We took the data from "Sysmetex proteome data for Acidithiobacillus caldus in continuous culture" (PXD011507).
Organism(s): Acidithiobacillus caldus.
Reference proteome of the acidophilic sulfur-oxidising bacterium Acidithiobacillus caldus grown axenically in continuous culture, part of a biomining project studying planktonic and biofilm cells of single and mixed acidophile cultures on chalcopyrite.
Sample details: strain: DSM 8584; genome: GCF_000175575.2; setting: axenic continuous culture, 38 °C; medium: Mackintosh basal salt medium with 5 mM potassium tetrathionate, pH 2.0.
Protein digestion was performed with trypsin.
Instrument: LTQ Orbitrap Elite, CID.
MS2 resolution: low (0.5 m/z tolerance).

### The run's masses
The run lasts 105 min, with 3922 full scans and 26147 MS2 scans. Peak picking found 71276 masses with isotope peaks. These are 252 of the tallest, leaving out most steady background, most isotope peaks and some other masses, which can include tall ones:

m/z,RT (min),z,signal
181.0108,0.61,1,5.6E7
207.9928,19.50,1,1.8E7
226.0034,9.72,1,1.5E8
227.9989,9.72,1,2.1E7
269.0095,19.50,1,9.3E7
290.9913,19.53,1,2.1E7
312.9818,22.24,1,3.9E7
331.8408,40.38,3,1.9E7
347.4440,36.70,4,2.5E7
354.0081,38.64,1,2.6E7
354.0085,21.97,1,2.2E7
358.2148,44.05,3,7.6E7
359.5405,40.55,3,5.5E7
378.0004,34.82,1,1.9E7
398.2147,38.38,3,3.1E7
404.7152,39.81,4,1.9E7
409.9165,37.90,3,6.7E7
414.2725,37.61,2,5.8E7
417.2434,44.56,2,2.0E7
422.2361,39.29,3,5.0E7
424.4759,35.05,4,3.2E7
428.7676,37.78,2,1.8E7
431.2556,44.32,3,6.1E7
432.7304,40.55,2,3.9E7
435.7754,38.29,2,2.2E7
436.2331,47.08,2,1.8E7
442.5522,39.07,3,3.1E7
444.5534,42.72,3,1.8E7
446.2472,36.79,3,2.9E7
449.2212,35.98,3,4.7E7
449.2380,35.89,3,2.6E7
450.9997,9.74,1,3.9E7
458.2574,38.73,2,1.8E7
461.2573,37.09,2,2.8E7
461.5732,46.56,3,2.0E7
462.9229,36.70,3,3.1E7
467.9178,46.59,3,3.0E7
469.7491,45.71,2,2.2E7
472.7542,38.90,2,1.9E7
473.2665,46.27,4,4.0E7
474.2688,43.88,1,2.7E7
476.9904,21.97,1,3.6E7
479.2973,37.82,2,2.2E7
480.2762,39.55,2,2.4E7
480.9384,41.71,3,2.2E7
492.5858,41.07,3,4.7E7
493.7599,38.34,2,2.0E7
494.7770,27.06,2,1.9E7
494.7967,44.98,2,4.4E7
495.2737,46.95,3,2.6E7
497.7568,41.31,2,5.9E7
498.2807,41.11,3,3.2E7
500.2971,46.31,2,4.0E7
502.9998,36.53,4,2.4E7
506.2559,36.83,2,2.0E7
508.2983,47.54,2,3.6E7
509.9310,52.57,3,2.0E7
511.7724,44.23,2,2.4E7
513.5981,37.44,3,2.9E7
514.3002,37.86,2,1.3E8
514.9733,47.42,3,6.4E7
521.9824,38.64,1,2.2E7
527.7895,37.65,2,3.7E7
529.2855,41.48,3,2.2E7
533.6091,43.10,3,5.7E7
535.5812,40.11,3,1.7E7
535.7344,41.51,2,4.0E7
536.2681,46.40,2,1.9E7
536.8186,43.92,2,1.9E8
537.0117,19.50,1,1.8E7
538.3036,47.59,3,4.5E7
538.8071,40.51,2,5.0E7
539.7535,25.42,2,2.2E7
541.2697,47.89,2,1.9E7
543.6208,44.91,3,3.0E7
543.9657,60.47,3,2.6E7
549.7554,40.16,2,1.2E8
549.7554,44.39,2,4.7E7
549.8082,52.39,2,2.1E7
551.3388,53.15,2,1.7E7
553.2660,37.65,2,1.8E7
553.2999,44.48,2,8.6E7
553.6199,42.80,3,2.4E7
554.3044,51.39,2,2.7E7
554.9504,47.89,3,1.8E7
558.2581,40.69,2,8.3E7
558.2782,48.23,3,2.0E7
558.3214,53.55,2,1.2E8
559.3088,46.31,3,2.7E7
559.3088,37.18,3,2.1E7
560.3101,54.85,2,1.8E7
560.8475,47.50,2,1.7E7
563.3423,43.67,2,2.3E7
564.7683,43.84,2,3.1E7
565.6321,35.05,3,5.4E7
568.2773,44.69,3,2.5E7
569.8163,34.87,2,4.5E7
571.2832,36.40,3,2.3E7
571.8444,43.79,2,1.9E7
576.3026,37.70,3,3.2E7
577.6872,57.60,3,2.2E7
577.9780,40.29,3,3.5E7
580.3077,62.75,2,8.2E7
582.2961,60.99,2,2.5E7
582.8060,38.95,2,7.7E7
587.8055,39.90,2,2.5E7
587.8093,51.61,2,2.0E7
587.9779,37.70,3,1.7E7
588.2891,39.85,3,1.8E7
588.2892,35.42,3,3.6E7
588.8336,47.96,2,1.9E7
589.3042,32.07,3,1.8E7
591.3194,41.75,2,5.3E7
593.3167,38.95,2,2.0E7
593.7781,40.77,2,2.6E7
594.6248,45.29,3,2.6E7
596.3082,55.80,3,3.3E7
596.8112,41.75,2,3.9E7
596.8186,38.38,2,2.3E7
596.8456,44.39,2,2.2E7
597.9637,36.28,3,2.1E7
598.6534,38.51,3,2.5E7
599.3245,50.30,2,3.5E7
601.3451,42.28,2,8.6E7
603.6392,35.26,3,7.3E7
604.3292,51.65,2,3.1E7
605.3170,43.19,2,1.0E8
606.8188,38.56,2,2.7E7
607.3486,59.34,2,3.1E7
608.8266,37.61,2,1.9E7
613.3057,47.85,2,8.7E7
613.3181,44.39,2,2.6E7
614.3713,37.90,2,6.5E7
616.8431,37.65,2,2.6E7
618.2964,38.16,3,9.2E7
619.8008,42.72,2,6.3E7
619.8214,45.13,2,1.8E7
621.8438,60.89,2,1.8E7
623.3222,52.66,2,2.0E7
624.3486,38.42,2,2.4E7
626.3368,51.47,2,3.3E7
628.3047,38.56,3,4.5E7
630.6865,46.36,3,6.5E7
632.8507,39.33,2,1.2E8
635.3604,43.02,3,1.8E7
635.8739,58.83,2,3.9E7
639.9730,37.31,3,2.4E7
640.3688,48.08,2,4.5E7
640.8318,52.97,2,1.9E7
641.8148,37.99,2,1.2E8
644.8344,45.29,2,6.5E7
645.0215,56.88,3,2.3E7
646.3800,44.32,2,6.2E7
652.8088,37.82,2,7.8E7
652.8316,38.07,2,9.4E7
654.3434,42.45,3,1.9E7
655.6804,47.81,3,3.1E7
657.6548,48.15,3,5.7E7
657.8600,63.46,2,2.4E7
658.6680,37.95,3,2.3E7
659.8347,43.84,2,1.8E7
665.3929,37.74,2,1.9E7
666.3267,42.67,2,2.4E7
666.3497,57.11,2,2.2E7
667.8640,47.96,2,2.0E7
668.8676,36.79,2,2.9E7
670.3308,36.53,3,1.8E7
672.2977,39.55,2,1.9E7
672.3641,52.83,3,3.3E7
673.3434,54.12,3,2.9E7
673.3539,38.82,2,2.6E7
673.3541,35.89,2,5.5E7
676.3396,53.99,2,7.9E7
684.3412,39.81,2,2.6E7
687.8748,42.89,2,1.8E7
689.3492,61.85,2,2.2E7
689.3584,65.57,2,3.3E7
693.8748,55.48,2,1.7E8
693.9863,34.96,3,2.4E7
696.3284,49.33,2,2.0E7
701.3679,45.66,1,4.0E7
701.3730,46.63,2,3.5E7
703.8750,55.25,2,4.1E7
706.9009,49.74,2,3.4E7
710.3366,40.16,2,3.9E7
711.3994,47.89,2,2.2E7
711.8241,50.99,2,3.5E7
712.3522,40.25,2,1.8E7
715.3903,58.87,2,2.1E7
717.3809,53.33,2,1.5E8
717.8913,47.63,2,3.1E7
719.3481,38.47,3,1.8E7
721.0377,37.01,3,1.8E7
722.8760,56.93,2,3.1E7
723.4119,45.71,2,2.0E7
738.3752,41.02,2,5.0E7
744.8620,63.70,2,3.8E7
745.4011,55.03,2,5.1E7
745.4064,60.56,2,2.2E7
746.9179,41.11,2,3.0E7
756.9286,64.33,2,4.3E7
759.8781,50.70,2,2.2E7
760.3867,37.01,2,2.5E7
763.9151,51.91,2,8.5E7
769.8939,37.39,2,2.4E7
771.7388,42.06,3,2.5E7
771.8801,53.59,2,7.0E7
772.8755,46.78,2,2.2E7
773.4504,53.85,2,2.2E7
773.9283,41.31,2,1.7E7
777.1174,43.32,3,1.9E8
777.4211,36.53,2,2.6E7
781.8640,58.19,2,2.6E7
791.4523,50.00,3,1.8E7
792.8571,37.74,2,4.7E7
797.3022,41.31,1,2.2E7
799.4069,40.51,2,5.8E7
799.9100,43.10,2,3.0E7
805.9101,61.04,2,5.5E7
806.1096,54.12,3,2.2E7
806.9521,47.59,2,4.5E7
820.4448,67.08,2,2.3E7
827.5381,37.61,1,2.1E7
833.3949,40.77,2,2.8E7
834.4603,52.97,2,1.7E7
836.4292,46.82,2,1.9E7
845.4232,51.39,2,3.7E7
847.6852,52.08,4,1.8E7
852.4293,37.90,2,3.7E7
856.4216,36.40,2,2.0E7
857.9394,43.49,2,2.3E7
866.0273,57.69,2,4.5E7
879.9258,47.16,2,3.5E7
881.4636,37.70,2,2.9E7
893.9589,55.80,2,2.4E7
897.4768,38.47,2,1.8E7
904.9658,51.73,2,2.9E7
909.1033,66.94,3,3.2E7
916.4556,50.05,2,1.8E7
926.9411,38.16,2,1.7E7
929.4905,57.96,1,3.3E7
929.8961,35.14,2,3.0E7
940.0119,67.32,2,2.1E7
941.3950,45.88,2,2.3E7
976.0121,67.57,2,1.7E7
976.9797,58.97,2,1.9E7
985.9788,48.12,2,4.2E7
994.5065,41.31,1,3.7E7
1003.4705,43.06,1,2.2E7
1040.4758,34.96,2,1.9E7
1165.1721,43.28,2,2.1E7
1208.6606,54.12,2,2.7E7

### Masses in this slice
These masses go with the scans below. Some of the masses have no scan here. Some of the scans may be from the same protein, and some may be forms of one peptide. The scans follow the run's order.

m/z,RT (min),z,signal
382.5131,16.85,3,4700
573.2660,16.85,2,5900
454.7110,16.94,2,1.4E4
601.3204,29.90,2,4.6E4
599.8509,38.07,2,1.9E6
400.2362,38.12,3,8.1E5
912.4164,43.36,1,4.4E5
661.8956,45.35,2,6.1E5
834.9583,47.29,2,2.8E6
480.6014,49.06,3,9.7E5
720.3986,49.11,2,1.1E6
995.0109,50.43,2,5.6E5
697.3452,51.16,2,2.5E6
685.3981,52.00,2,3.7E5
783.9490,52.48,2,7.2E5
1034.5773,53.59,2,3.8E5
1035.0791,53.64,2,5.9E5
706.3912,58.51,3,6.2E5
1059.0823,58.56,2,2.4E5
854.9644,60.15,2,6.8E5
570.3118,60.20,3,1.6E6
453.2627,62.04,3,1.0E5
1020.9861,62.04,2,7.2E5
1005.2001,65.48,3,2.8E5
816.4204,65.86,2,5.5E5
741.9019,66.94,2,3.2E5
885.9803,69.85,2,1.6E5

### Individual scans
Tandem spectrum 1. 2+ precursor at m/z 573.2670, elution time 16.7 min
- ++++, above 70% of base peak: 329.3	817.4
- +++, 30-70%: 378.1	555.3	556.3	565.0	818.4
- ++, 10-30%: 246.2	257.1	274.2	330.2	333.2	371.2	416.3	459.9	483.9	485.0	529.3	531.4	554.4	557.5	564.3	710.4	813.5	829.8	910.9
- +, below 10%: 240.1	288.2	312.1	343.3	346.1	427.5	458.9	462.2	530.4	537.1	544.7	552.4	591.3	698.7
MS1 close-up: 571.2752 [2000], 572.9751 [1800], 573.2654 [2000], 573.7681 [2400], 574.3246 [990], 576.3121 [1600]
Hits:
#1 RGDPEEETGR: 90%
Source protein: Transcriptional regulator (BAE27_15010, A0A1E7YIX6)
Peak assignments:
ion	m/z
y3	333.2
y4	462.2
y5	591.3
y7	817.4
b3	329.3
b5	555.3
b7	813.5
b3-NH3	312.1
precursor-H2O++	564.3
y7 M+1	818.4

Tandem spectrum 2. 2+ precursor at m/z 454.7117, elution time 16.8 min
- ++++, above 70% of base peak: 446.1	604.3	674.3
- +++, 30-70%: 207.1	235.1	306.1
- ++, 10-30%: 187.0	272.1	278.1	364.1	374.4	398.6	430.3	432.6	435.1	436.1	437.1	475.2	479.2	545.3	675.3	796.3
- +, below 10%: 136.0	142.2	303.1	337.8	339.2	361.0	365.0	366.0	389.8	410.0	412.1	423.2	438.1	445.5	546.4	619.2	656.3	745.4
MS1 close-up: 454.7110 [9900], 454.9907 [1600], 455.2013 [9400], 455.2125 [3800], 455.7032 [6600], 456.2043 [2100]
Hits:
#1 YAEDGTPR: 99%
Source protein: 3-isopropylmalate dehydratase small subunit (leuD, A0A1E7YTP3)
Peak assignments:
ion	m/z
y2	272.1
y4	430.3
y5	545.3
y6	674.3
y6++	337.8
y7	745.4
b2	235.1
b3	364.1
b4	479.2
y4-H2O	412.1
y6-H2O	656.3
b6-H2O	619.2
a2	207.1
precursor-H2O++	446.1
b3 M+1	365.0
y5 M+1	546.4
y6 M+1	675.3

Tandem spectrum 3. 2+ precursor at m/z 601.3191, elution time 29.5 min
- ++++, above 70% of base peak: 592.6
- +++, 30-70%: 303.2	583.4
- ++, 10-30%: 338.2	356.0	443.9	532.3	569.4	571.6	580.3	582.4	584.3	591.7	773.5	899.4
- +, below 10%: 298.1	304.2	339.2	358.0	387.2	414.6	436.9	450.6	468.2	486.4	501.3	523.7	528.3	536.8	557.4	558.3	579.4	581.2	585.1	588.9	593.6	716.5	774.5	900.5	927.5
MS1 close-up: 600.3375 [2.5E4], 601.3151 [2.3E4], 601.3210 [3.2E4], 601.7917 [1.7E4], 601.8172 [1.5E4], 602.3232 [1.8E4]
Hits:
#1 EADIGLAGGDKR: 90%
Source protein: 4-hydroxy-3-methylbut-2-en-1-yl diphosphate synthase (flavodoxin) (ispG, A0A1E7YLC6)
Peak assignments:
ion	m/z
y2	303.2
y5	532.3
y7	716.5
y8	773.5
y8++	387.2
y9++	443.9
y10++	501.3
y11++	536.8
b5	486.4
b10	899.4
b3-H2O	298.1
b5-H2O	468.2
precursor-H2O++	592.6
y8 M+1	774.5
b10 M+1	900.5

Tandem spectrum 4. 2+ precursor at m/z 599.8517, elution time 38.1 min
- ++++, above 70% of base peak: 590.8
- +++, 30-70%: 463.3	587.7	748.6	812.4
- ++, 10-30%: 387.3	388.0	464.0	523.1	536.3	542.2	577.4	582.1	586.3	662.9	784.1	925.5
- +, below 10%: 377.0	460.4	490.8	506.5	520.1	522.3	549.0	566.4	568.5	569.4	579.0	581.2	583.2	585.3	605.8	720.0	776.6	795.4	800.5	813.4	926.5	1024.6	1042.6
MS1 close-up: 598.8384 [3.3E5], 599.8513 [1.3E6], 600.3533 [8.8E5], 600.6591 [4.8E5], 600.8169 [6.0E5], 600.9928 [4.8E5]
Hits:
#1 RLEAVGADIVR: 99%
Source protein: 4-hydroxy-3-methylbut-2-en-1-yl diphosphate synthase (flavodoxin) (ispG, A0A1E7YLC6)
Peak assignments:
ion	m/z
y3	387.3
y8	800.5
y10	1042.6
b8	812.4
b9	925.5
b9++	463.3
b10	1024.6
b8-NH3	795.4
precursor-H2O++	590.8
b8 M+1	813.4
b9 M+1	926.5

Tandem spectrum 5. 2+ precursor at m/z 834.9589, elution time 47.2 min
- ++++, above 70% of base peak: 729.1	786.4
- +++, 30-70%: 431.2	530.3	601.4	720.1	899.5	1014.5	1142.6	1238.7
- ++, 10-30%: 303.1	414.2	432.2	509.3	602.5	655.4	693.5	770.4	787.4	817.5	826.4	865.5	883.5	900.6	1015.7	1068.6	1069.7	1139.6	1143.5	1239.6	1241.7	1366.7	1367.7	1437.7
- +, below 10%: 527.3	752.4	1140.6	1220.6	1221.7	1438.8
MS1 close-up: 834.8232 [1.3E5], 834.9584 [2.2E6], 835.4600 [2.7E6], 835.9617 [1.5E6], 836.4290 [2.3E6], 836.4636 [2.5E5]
Hits:
#1 VIAGSVQDLGQAVQAGR: 99%
Source protein: Transcriptional regulator (BAE27_15010, A0A1E7YIX6)
Peak assignments:
ion	m/z
y3	303.1
y4	431.2
y5	530.3
y6	601.4
y8	786.4
y9	899.5
y10	1014.5
y11	1142.6
y12	1241.7
y14++	693.5
y15++	729.1
b6	527.3
b7	655.4
b8	770.4
b9	883.5
b11	1068.6
b12	1139.6
b13	1238.7
b14	1366.7
b15	1437.7
y4-NH3	414.2
y14-H2O	1367.7
y15-H2O++	720.1
b6-H2O	509.3
b8-H2O	752.4
b9-H2O	865.5
b13-H2O	1220.6
y4 M+1	432.2
y6 M+1	602.5
y8 M+1	787.4
y9 M+1	900.6
b11 M+1	1069.7
b12 M+1	1140.6
y11 M+1	1143.5
b13 M+1	1239.6
b15 M+1	1438.8

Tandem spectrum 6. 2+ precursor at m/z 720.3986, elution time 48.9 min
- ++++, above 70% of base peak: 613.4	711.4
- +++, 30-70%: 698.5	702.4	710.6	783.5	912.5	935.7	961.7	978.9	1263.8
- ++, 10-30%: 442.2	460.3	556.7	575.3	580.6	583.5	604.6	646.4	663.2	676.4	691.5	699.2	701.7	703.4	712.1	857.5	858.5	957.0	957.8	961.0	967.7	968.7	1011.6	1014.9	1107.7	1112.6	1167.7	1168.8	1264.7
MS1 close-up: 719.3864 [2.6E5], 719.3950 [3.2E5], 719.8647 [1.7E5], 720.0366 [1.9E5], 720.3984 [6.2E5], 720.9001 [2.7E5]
Hits:
#1 TLLTVEHALEASR: 99%
Source protein: Transcriptional regulator (BAE27_15010, A0A1E7YIX6)
Peak assignments:
ion	m/z
y5	575.3
y6	646.4
y7	783.5
y8	912.5
y9	1011.6
y10	1112.6
y11++	613.4
b10	1107.7
precursor-H2O++	711.4

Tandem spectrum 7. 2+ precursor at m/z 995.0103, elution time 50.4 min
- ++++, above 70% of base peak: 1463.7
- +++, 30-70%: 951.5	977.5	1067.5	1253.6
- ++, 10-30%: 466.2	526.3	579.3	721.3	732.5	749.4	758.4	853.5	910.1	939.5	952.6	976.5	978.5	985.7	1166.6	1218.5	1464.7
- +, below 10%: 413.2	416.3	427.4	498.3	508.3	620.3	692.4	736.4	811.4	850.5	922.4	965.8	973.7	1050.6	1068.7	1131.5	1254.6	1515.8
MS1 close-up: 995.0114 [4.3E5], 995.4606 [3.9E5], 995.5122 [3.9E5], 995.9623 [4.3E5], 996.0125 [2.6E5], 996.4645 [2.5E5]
Hits:
#1 VAIGGGAPISVQSMTNTETR: 90%
Source protein: 4-hydroxy-3-methylbut-2-en-1-yl diphosphate synthase (flavodoxin) (ispG, A0A1E7YLC6)
Peak assignments:
ion	m/z
y5	620.3
y6	721.3
y8	939.5
y9	1067.5
y10	1166.6
y11	1253.6
y13	1463.7
y13++	732.5
y17++	853.5
y18++	910.1
b7	526.3
b9	736.4
b12	1050.6
b7-H2O	508.3
a6	427.4
a7	498.3
y8-NH3 or b11	922.4
y11 M+1	1254.6
y13 M+1	1464.7

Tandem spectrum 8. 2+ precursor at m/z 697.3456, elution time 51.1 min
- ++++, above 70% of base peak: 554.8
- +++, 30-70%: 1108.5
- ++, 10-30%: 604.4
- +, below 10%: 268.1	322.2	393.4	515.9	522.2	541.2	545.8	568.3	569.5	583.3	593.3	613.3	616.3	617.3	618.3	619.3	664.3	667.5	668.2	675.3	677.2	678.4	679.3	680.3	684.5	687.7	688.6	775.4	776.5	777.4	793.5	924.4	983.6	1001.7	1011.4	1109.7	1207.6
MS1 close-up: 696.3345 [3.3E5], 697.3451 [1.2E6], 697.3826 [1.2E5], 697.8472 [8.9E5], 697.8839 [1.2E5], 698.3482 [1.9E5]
Hits:
#1 VSVPSMEAAEAFR: 99%
Source protein: 4-hydroxy-3-methylbut-2-en-1-yl diphosphate synthase (flavodoxin) (ispG, A0A1E7YLC6)
Peak assignments:
ion	m/z
y2	322.2
y3	393.4
y4	522.2
y5	593.3
y6	664.3
y7	793.5
y8	924.4
y9	1011.4
y10	1108.5
y10++	554.8
y11++	604.4
y7-H2O	775.4
b3-H2O	268.1
b6-H2O	583.3
y10 M+1	1109.7

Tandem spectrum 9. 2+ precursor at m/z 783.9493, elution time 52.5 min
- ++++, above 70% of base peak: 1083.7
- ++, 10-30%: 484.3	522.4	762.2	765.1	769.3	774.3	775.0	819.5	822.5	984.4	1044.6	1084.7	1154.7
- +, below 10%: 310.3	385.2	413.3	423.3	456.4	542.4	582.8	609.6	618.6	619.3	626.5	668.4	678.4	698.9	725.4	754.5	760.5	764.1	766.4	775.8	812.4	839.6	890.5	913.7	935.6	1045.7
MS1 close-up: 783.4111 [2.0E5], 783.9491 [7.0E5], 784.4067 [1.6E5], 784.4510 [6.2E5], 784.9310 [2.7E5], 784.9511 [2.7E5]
Hits:
#1 AVELAPQANVLAAATK: 60%
Source protein: Cytochrome c-type biogenesis protein H TPR domain-containing protein (BAE30_05525, A0A1E7YXK1), if the peptide is right
Peak assignments:
ion	m/z
y11	1083.7
y11++	542.4
y12	1154.7
y14++	698.9
b4	413.3
b5	484.3
a5	456.4
precursor-H2O++	775.0
y11 M+1	1084.7

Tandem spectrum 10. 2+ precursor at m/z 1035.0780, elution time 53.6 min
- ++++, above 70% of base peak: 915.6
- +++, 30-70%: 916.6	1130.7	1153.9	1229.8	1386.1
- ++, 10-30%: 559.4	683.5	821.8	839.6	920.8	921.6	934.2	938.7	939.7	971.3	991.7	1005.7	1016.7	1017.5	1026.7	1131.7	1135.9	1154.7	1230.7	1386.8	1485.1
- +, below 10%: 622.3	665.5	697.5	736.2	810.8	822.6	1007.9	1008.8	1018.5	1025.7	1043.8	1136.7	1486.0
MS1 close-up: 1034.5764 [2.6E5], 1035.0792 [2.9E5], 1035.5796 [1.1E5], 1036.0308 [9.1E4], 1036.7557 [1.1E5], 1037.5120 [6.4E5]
Hits:
#1 LLQTQVGVVSQPSGDSLAIR selected as M+1: 90%
Source protein: Transcriptional regulator (BAE27_15010, A0A1E7YIX6)
Peak assignments:
ion	m/z
y5	559.4
y9	915.6
y10	1043.8
y11	1130.7
y12	1229.8
y14	1386.1
b6	683.5
b8	839.6
b9	938.7
b11	1153.9
b6-H2O	665.5
b9-NH3	921.6
y9 M+1	916.6
b9 M+1	939.7
y11 M+1	1131.7
b11 M+1	1154.7
y12 M+1	1230.7

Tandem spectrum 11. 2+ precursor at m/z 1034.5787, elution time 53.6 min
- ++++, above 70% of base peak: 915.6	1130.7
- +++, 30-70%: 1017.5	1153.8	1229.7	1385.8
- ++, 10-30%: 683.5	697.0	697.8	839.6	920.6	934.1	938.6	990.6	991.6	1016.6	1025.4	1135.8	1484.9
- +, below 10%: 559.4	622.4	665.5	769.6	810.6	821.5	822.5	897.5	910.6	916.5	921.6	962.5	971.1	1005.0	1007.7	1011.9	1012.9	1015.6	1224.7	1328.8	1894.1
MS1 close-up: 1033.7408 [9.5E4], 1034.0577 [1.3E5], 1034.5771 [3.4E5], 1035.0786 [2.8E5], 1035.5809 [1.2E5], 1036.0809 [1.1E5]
Hits:
#1 LLQTQVGVVSQPSGDSLAIR: 99%
Source protein: Transcriptional regulator (BAE27_15010, A0A1E7YIX6)
Peak assignments:
ion	m/z
y5	559.4
y9	915.6
y11	1130.7
y12	1229.7
y13	1328.8
y14	1385.8
y15	1484.9
b6	683.5
b8	839.6
b9	938.6
b11	1153.8
b19	1894.1
y9-H2O	897.5
b6-H2O	665.5
b8-H2O	821.5
b9-H2O	920.6
b10-H2O	1007.7
b11-H2O	1135.8
a9	910.6
y9 M+1	916.5

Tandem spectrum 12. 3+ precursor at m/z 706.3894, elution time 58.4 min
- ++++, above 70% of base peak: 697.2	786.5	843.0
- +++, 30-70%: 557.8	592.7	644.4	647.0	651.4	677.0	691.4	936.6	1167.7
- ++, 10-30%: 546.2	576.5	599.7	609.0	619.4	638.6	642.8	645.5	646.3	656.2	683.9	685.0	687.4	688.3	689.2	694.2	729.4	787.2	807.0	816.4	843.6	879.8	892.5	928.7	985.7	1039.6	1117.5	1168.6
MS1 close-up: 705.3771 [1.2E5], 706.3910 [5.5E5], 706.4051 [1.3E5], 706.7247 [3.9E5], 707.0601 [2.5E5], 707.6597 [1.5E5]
Hits:
#1 ADFVLNRPPYSSGQILLAR: 90%
Source protein: 3-isopropylmalate dehydratase small subunit (leuD, A0A1E7YTP3)
Peak assignments:
ion	m/z
y12++	651.4
y13++	729.4
y14++	786.5
y15++	843.0
y16++	892.5
y17+++	644.4
b5	546.2
b7	816.4
b16++	879.8
b17++	936.6

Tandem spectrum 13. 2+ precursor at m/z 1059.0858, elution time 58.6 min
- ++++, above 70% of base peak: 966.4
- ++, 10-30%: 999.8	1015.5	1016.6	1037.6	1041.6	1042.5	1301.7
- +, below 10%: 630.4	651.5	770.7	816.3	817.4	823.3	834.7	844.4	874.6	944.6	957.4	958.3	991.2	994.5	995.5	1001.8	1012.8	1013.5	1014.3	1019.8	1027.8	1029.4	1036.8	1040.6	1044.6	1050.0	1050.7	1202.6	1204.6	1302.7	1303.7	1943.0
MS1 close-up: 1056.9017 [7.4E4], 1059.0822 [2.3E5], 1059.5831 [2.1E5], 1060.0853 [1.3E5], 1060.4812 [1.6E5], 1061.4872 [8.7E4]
Hits:
#1 ADFVLNRPPYSSGQILLAR: 90%
Source protein: 3-isopropylmalate dehydratase small subunit (leuD, A0A1E7YTP3)
Peak assignments:
ion	m/z
y7	770.7
y9	944.6
y11	1204.6
y12	1301.7
y17++	966.4
b7	816.3
b18	1943.0
precursor-H2O++	1050.0
b7 M+1	817.4
y12 M+1	1302.7

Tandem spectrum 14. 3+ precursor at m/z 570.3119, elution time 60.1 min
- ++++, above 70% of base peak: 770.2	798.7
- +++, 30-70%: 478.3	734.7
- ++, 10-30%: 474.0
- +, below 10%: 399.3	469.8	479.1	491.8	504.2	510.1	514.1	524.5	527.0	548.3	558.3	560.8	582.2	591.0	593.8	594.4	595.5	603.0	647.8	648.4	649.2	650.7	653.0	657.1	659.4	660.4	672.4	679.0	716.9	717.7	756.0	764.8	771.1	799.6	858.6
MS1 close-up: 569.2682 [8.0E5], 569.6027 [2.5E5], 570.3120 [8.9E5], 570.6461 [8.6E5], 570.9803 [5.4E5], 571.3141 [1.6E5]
Hits:
#1 LGAYDFIEKPLSLDK: 90%
Source protein: Transcriptional regulator (BAE27_15010, A0A1E7YIX6)
Peak assignments:
ion	m/z
y6	672.4
y10++	595.5
y12++	734.7
y13++	770.2
y14++	798.7

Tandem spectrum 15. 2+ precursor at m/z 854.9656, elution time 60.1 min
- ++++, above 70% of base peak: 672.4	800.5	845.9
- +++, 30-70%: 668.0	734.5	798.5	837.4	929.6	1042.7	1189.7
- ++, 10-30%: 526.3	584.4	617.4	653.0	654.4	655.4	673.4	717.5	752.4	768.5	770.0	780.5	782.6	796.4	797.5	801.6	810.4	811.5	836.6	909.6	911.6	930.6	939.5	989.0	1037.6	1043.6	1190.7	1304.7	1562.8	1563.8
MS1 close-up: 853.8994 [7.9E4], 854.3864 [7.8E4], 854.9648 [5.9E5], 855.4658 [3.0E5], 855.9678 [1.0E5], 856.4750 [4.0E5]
The same neutral mass as scan 14, in a different charge state and at about the same time. The peaks in common include that scan's y6, y12++, y13++ and y14++.
Hits:
#1 LGAYDFIEKPLSLDK: 99%
Source protein: Transcriptional regulator (BAE27_15010, A0A1E7YIX6)
Peak assignments:
ion	m/z
y6	672.4
y7	800.5
y8	929.6
y9	1042.7
y10	1189.7
y11	1304.7
y11++	653.0
y12++	734.5
y13++	770.0
y14++	798.5
b7	780.5
b8	909.6
b9	1037.6
b12++	668.0
b14	1562.8
y6-H2O	654.4
y7-H2O	782.6
y8-H2O	911.6
a7	752.4
precursor-H2O++	845.9
y6 M+1	673.4
y7 M+1	801.6
y8 M+1	930.6
y9 M+1	1043.6
y10 M+1	1190.7
b14 M+1	1563.8

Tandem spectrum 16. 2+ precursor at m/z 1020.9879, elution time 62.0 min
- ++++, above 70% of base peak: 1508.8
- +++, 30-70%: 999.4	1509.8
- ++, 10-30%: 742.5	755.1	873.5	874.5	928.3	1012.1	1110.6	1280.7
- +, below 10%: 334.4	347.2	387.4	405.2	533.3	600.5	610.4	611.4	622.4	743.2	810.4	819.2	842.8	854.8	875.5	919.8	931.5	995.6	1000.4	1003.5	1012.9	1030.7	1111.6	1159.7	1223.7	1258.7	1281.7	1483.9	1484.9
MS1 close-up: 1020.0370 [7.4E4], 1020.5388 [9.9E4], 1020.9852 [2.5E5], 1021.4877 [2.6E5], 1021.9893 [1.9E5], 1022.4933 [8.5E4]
Hits:
#1 SVFAQPMGLDEEDFGGTLK: 99%
Source protein: Transcriptional regulator (BAE27_15010, A0A1E7YIX6)
Peak assignments:
ion	m/z
y6	622.4
y9	995.6
y10	1110.6
y11	1223.7
y12	1280.7
y14	1508.8
y14++	755.1
y15++	819.2
y16++	854.8
y17++	928.3
b3	334.4
b4	405.2
b5	533.3
b9	931.5
b4-H2O	387.4
precursor-H2O++	1012.1
y10 M+1	1111.6
y12 M+1	1281.7
y14 M+1	1509.8

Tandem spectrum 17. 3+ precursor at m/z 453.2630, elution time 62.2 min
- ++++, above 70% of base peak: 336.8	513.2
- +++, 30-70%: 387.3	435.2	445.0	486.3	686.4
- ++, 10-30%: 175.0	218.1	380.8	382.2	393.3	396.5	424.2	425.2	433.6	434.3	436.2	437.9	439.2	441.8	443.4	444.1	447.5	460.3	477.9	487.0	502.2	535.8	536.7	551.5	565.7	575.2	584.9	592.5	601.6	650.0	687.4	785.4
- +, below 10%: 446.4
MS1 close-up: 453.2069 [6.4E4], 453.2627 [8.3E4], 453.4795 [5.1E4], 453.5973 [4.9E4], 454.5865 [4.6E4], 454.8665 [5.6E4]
Hits:
#1 RFRPDALDVLR: 99%
Source protein: Transcriptional regulator (BAE27_15010, A0A1E7YIX6)
Peak assignments:
ion	m/z
y1	175.0
y3	387.3
y4	502.2
y6	686.4
y10++	601.6
b3	460.3
b5++	336.8
b8++	486.3
b9++	535.8
b10++ or y10-H2O++	592.5
precursor-H2O+++	447.5
y6 M+1	687.4

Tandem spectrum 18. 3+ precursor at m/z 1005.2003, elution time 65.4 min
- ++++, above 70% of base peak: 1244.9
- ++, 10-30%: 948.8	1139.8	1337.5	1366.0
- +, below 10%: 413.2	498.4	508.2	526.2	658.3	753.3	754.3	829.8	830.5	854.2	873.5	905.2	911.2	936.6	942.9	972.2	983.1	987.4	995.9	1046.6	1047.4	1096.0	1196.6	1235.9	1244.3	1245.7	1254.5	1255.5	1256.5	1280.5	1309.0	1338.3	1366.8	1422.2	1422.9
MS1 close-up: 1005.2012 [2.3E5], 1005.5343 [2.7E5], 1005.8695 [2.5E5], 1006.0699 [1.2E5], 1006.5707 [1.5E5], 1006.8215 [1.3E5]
Compared with scan 7, the neutral mass is about 1024.57 Da heavier. Recurring here: scan 7's b7. Moved by the same mass, divided by the ion's charge: that scan's y13++ to 1244.9 (y23++ here), y17++ to 1366.0 (y27++ here), y18++ to 1422.2 (y28++ here).
Hits:
#1 VAIGGGAPISVQSMTNTETRDVAATVAQIR: 90%
Source protein: 4-hydroxy-3-methylbut-2-en-1-yl diphosphate synthase (flavodoxin) (ispG, A0A1E7YLC6)
Peak assignments:
ion	m/z
y16++	873.5
y19++	1046.6
y20++	1096.0
y21++	1139.8
y23++	1244.9
y24++	1280.5
y25++	1309.0
y26++	1337.5
y27++	1366.0
y28++	1422.2
y28+++	948.8
b7	526.2
y23-H2O++	1235.9

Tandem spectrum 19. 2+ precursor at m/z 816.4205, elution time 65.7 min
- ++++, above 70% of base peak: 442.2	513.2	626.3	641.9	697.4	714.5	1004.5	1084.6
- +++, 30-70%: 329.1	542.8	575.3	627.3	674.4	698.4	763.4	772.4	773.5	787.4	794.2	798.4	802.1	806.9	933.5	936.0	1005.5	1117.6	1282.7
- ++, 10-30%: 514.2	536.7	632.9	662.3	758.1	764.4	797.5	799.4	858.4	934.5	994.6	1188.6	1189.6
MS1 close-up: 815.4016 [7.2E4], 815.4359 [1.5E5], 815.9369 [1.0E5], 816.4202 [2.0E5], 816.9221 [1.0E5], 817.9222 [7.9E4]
Hits:
#1 YGEPTPEALVESALR: 90%
Source protein: 4-hydroxy-3-methylbut-2-en-1-yl diphosphate synthase (flavodoxin) (ispG, A0A1E7YLC6)
Peak assignments:
ion	m/z
y5	575.3
y6	674.4
y7	787.4
y8	858.4
y10	1084.6
y10++	542.8
y12	1282.7
y12++	641.9
y12-H2O++	632.9

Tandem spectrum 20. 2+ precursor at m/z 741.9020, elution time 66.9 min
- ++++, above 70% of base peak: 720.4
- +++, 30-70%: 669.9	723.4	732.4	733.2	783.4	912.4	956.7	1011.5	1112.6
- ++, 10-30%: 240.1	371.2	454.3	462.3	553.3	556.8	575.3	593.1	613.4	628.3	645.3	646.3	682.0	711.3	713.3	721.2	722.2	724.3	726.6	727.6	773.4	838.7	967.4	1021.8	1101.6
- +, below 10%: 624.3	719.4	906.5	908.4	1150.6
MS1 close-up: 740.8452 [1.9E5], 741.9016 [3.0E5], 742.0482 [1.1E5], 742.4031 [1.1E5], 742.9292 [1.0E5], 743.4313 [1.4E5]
Against scan 6, this peptide measures about 43.01 Da heavier. The peaks in common include scan 6's y5, y6, y7, y8, y9, y10 and y11++. Shifted by that mass: that scan's b10 to 1150.6.
Hits:
#1 (carb)-TLLTVEHALEASR: 85%
Source protein: Transcriptional regulator (BAE27_15010, A0A1E7YIX6)
Peak assignments:
ion	m/z
y4	462.3
y5	575.3
y6	646.3
y7	783.4
y8	912.4
y9	1011.5
y10	1112.6
y10++	556.8
y11++	613.4
y12++	669.9
b3	371.2
b8	908.4
b10	1150.6
y6-H2O	628.3
b2-H2O	240.1
b4-H2O	454.3
b5-H2O	553.3
precursor-H2O++	733.2

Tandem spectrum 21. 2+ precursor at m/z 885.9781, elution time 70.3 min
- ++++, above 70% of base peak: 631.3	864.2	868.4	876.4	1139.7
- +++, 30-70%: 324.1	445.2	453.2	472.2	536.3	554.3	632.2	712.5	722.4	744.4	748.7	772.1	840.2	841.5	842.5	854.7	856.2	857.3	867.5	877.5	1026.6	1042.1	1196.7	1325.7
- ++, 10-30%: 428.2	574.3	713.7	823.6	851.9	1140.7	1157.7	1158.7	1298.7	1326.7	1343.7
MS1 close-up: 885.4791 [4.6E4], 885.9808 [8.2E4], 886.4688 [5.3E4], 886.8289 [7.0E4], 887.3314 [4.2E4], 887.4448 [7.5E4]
Hits:
#1 VAAVDSWALLLGEPGSGK selected as M+1: 90%
Source protein: Transcriptional regulator (BAE27_15010, A0A1E7YIX6)
Peak assignments:
ion	m/z
y5	445.2
y6	574.3
y7	631.3
y8	744.4
y9	857.3
b10	1026.6
b11	1139.7
b12	1196.7
b13	1325.7
y5-NH3 or a5	428.2
precursor-H2O++	876.4
y7 M+1	632.2
b11 M+1	1140.7
b13 M+1	1326.7

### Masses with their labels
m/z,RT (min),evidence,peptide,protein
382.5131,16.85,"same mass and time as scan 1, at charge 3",RGDPEEETGR,Transcriptional regulator (A0A1E7YIX6)
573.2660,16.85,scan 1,RGDPEEETGR,Transcriptional regulator (A0A1E7YIX6)
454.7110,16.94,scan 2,YAEDGTPR,leuD
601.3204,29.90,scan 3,EADIGLAGGDKR,ispG
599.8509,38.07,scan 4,RLEAVGADIVR,ispG
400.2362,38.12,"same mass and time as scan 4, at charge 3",RLEAVGADIVR,ispG
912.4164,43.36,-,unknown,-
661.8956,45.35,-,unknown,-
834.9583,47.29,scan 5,VIAGSVQDLGQAVQAGR,Transcriptional regulator (A0A1E7YIX6)
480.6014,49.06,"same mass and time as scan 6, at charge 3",TLLTVEHALEASR,Transcriptional regulator (A0A1E7YIX6)
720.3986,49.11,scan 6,TLLTVEHALEASR,Transcriptional regulator (A0A1E7YIX6)
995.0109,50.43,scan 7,VAIGGGAPISVQSMTNTETR,ispG
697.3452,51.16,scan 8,VSVPSMEAAEAFR,ispG
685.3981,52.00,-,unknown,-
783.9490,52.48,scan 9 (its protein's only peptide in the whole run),AVELAPQANVLAAATK (uncertain),"Cytochrome c-type biogenesis protein H TPR domain-containing protein (A0A1E7YXK1), if the peptide is right (rests on one peptide)"
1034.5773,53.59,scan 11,LLQTQVGVVSQPSGDSLAIR,Transcriptional regulator (A0A1E7YIX6)
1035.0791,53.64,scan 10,LLQTQVGVVSQPSGDSLAIR selected as M+1,Transcriptional regulator (A0A1E7YIX6)
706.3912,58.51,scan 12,ADFVLNRPPYSSGQILLAR,leuD
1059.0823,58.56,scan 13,ADFVLNRPPYSSGQILLAR,leuD
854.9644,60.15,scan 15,LGAYDFIEKPLSLDK,Transcriptional regulator (A0A1E7YIX6)
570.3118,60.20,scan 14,LGAYDFIEKPLSLDK,Transcriptional regulator (A0A1E7YIX6)
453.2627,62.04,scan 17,RFRPDALDVLR,Transcriptional regulator (A0A1E7YIX6)
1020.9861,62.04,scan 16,SVFAQPMGLDEEDFGGTLK,Transcriptional regulator (A0A1E7YIX6)
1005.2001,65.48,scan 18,VAIGGGAPISVQSMTNTETRDVAATVAQIR,ispG
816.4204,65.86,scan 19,YGEPTPEALVESALR,ispG
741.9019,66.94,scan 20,(carb)-TLLTVEHALEASR,Transcriptional regulator (A0A1E7YIX6)
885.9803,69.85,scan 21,VAAVDSWALLLGEPGSGK selected as M+1,Transcriptional regulator (A0A1E7YIX6)

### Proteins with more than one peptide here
- Scans 1, 5, 6, 10, 11, 14, 15, 16, 17, 20 and 21: 8 peptides of Transcriptional regulator (BAE27_15010, A0A1E7YIX6). These scans cover residues 98-125, 132-151, 160-177, 274-290, 337-347, 389-407 and 459-468 of its 468 residues.
- Scans 2, 12 and 13: 2 peptides of 3-isopropylmalate dehydratase small subunit (leuD, A0A1E7YTP3). These scans cover residues 48-74 of its 204 residues.
- Scans 3, 4, 7, 8, 18 and 19: 6 peptides of 4-hydroxy-3-methylbut-2-en-1-yl diphosphate synthase (flavodoxin) (ispG, A0A1E7YLC6). These scans cover residues 20-73, 149-163 and 315-326 of its 366 residues.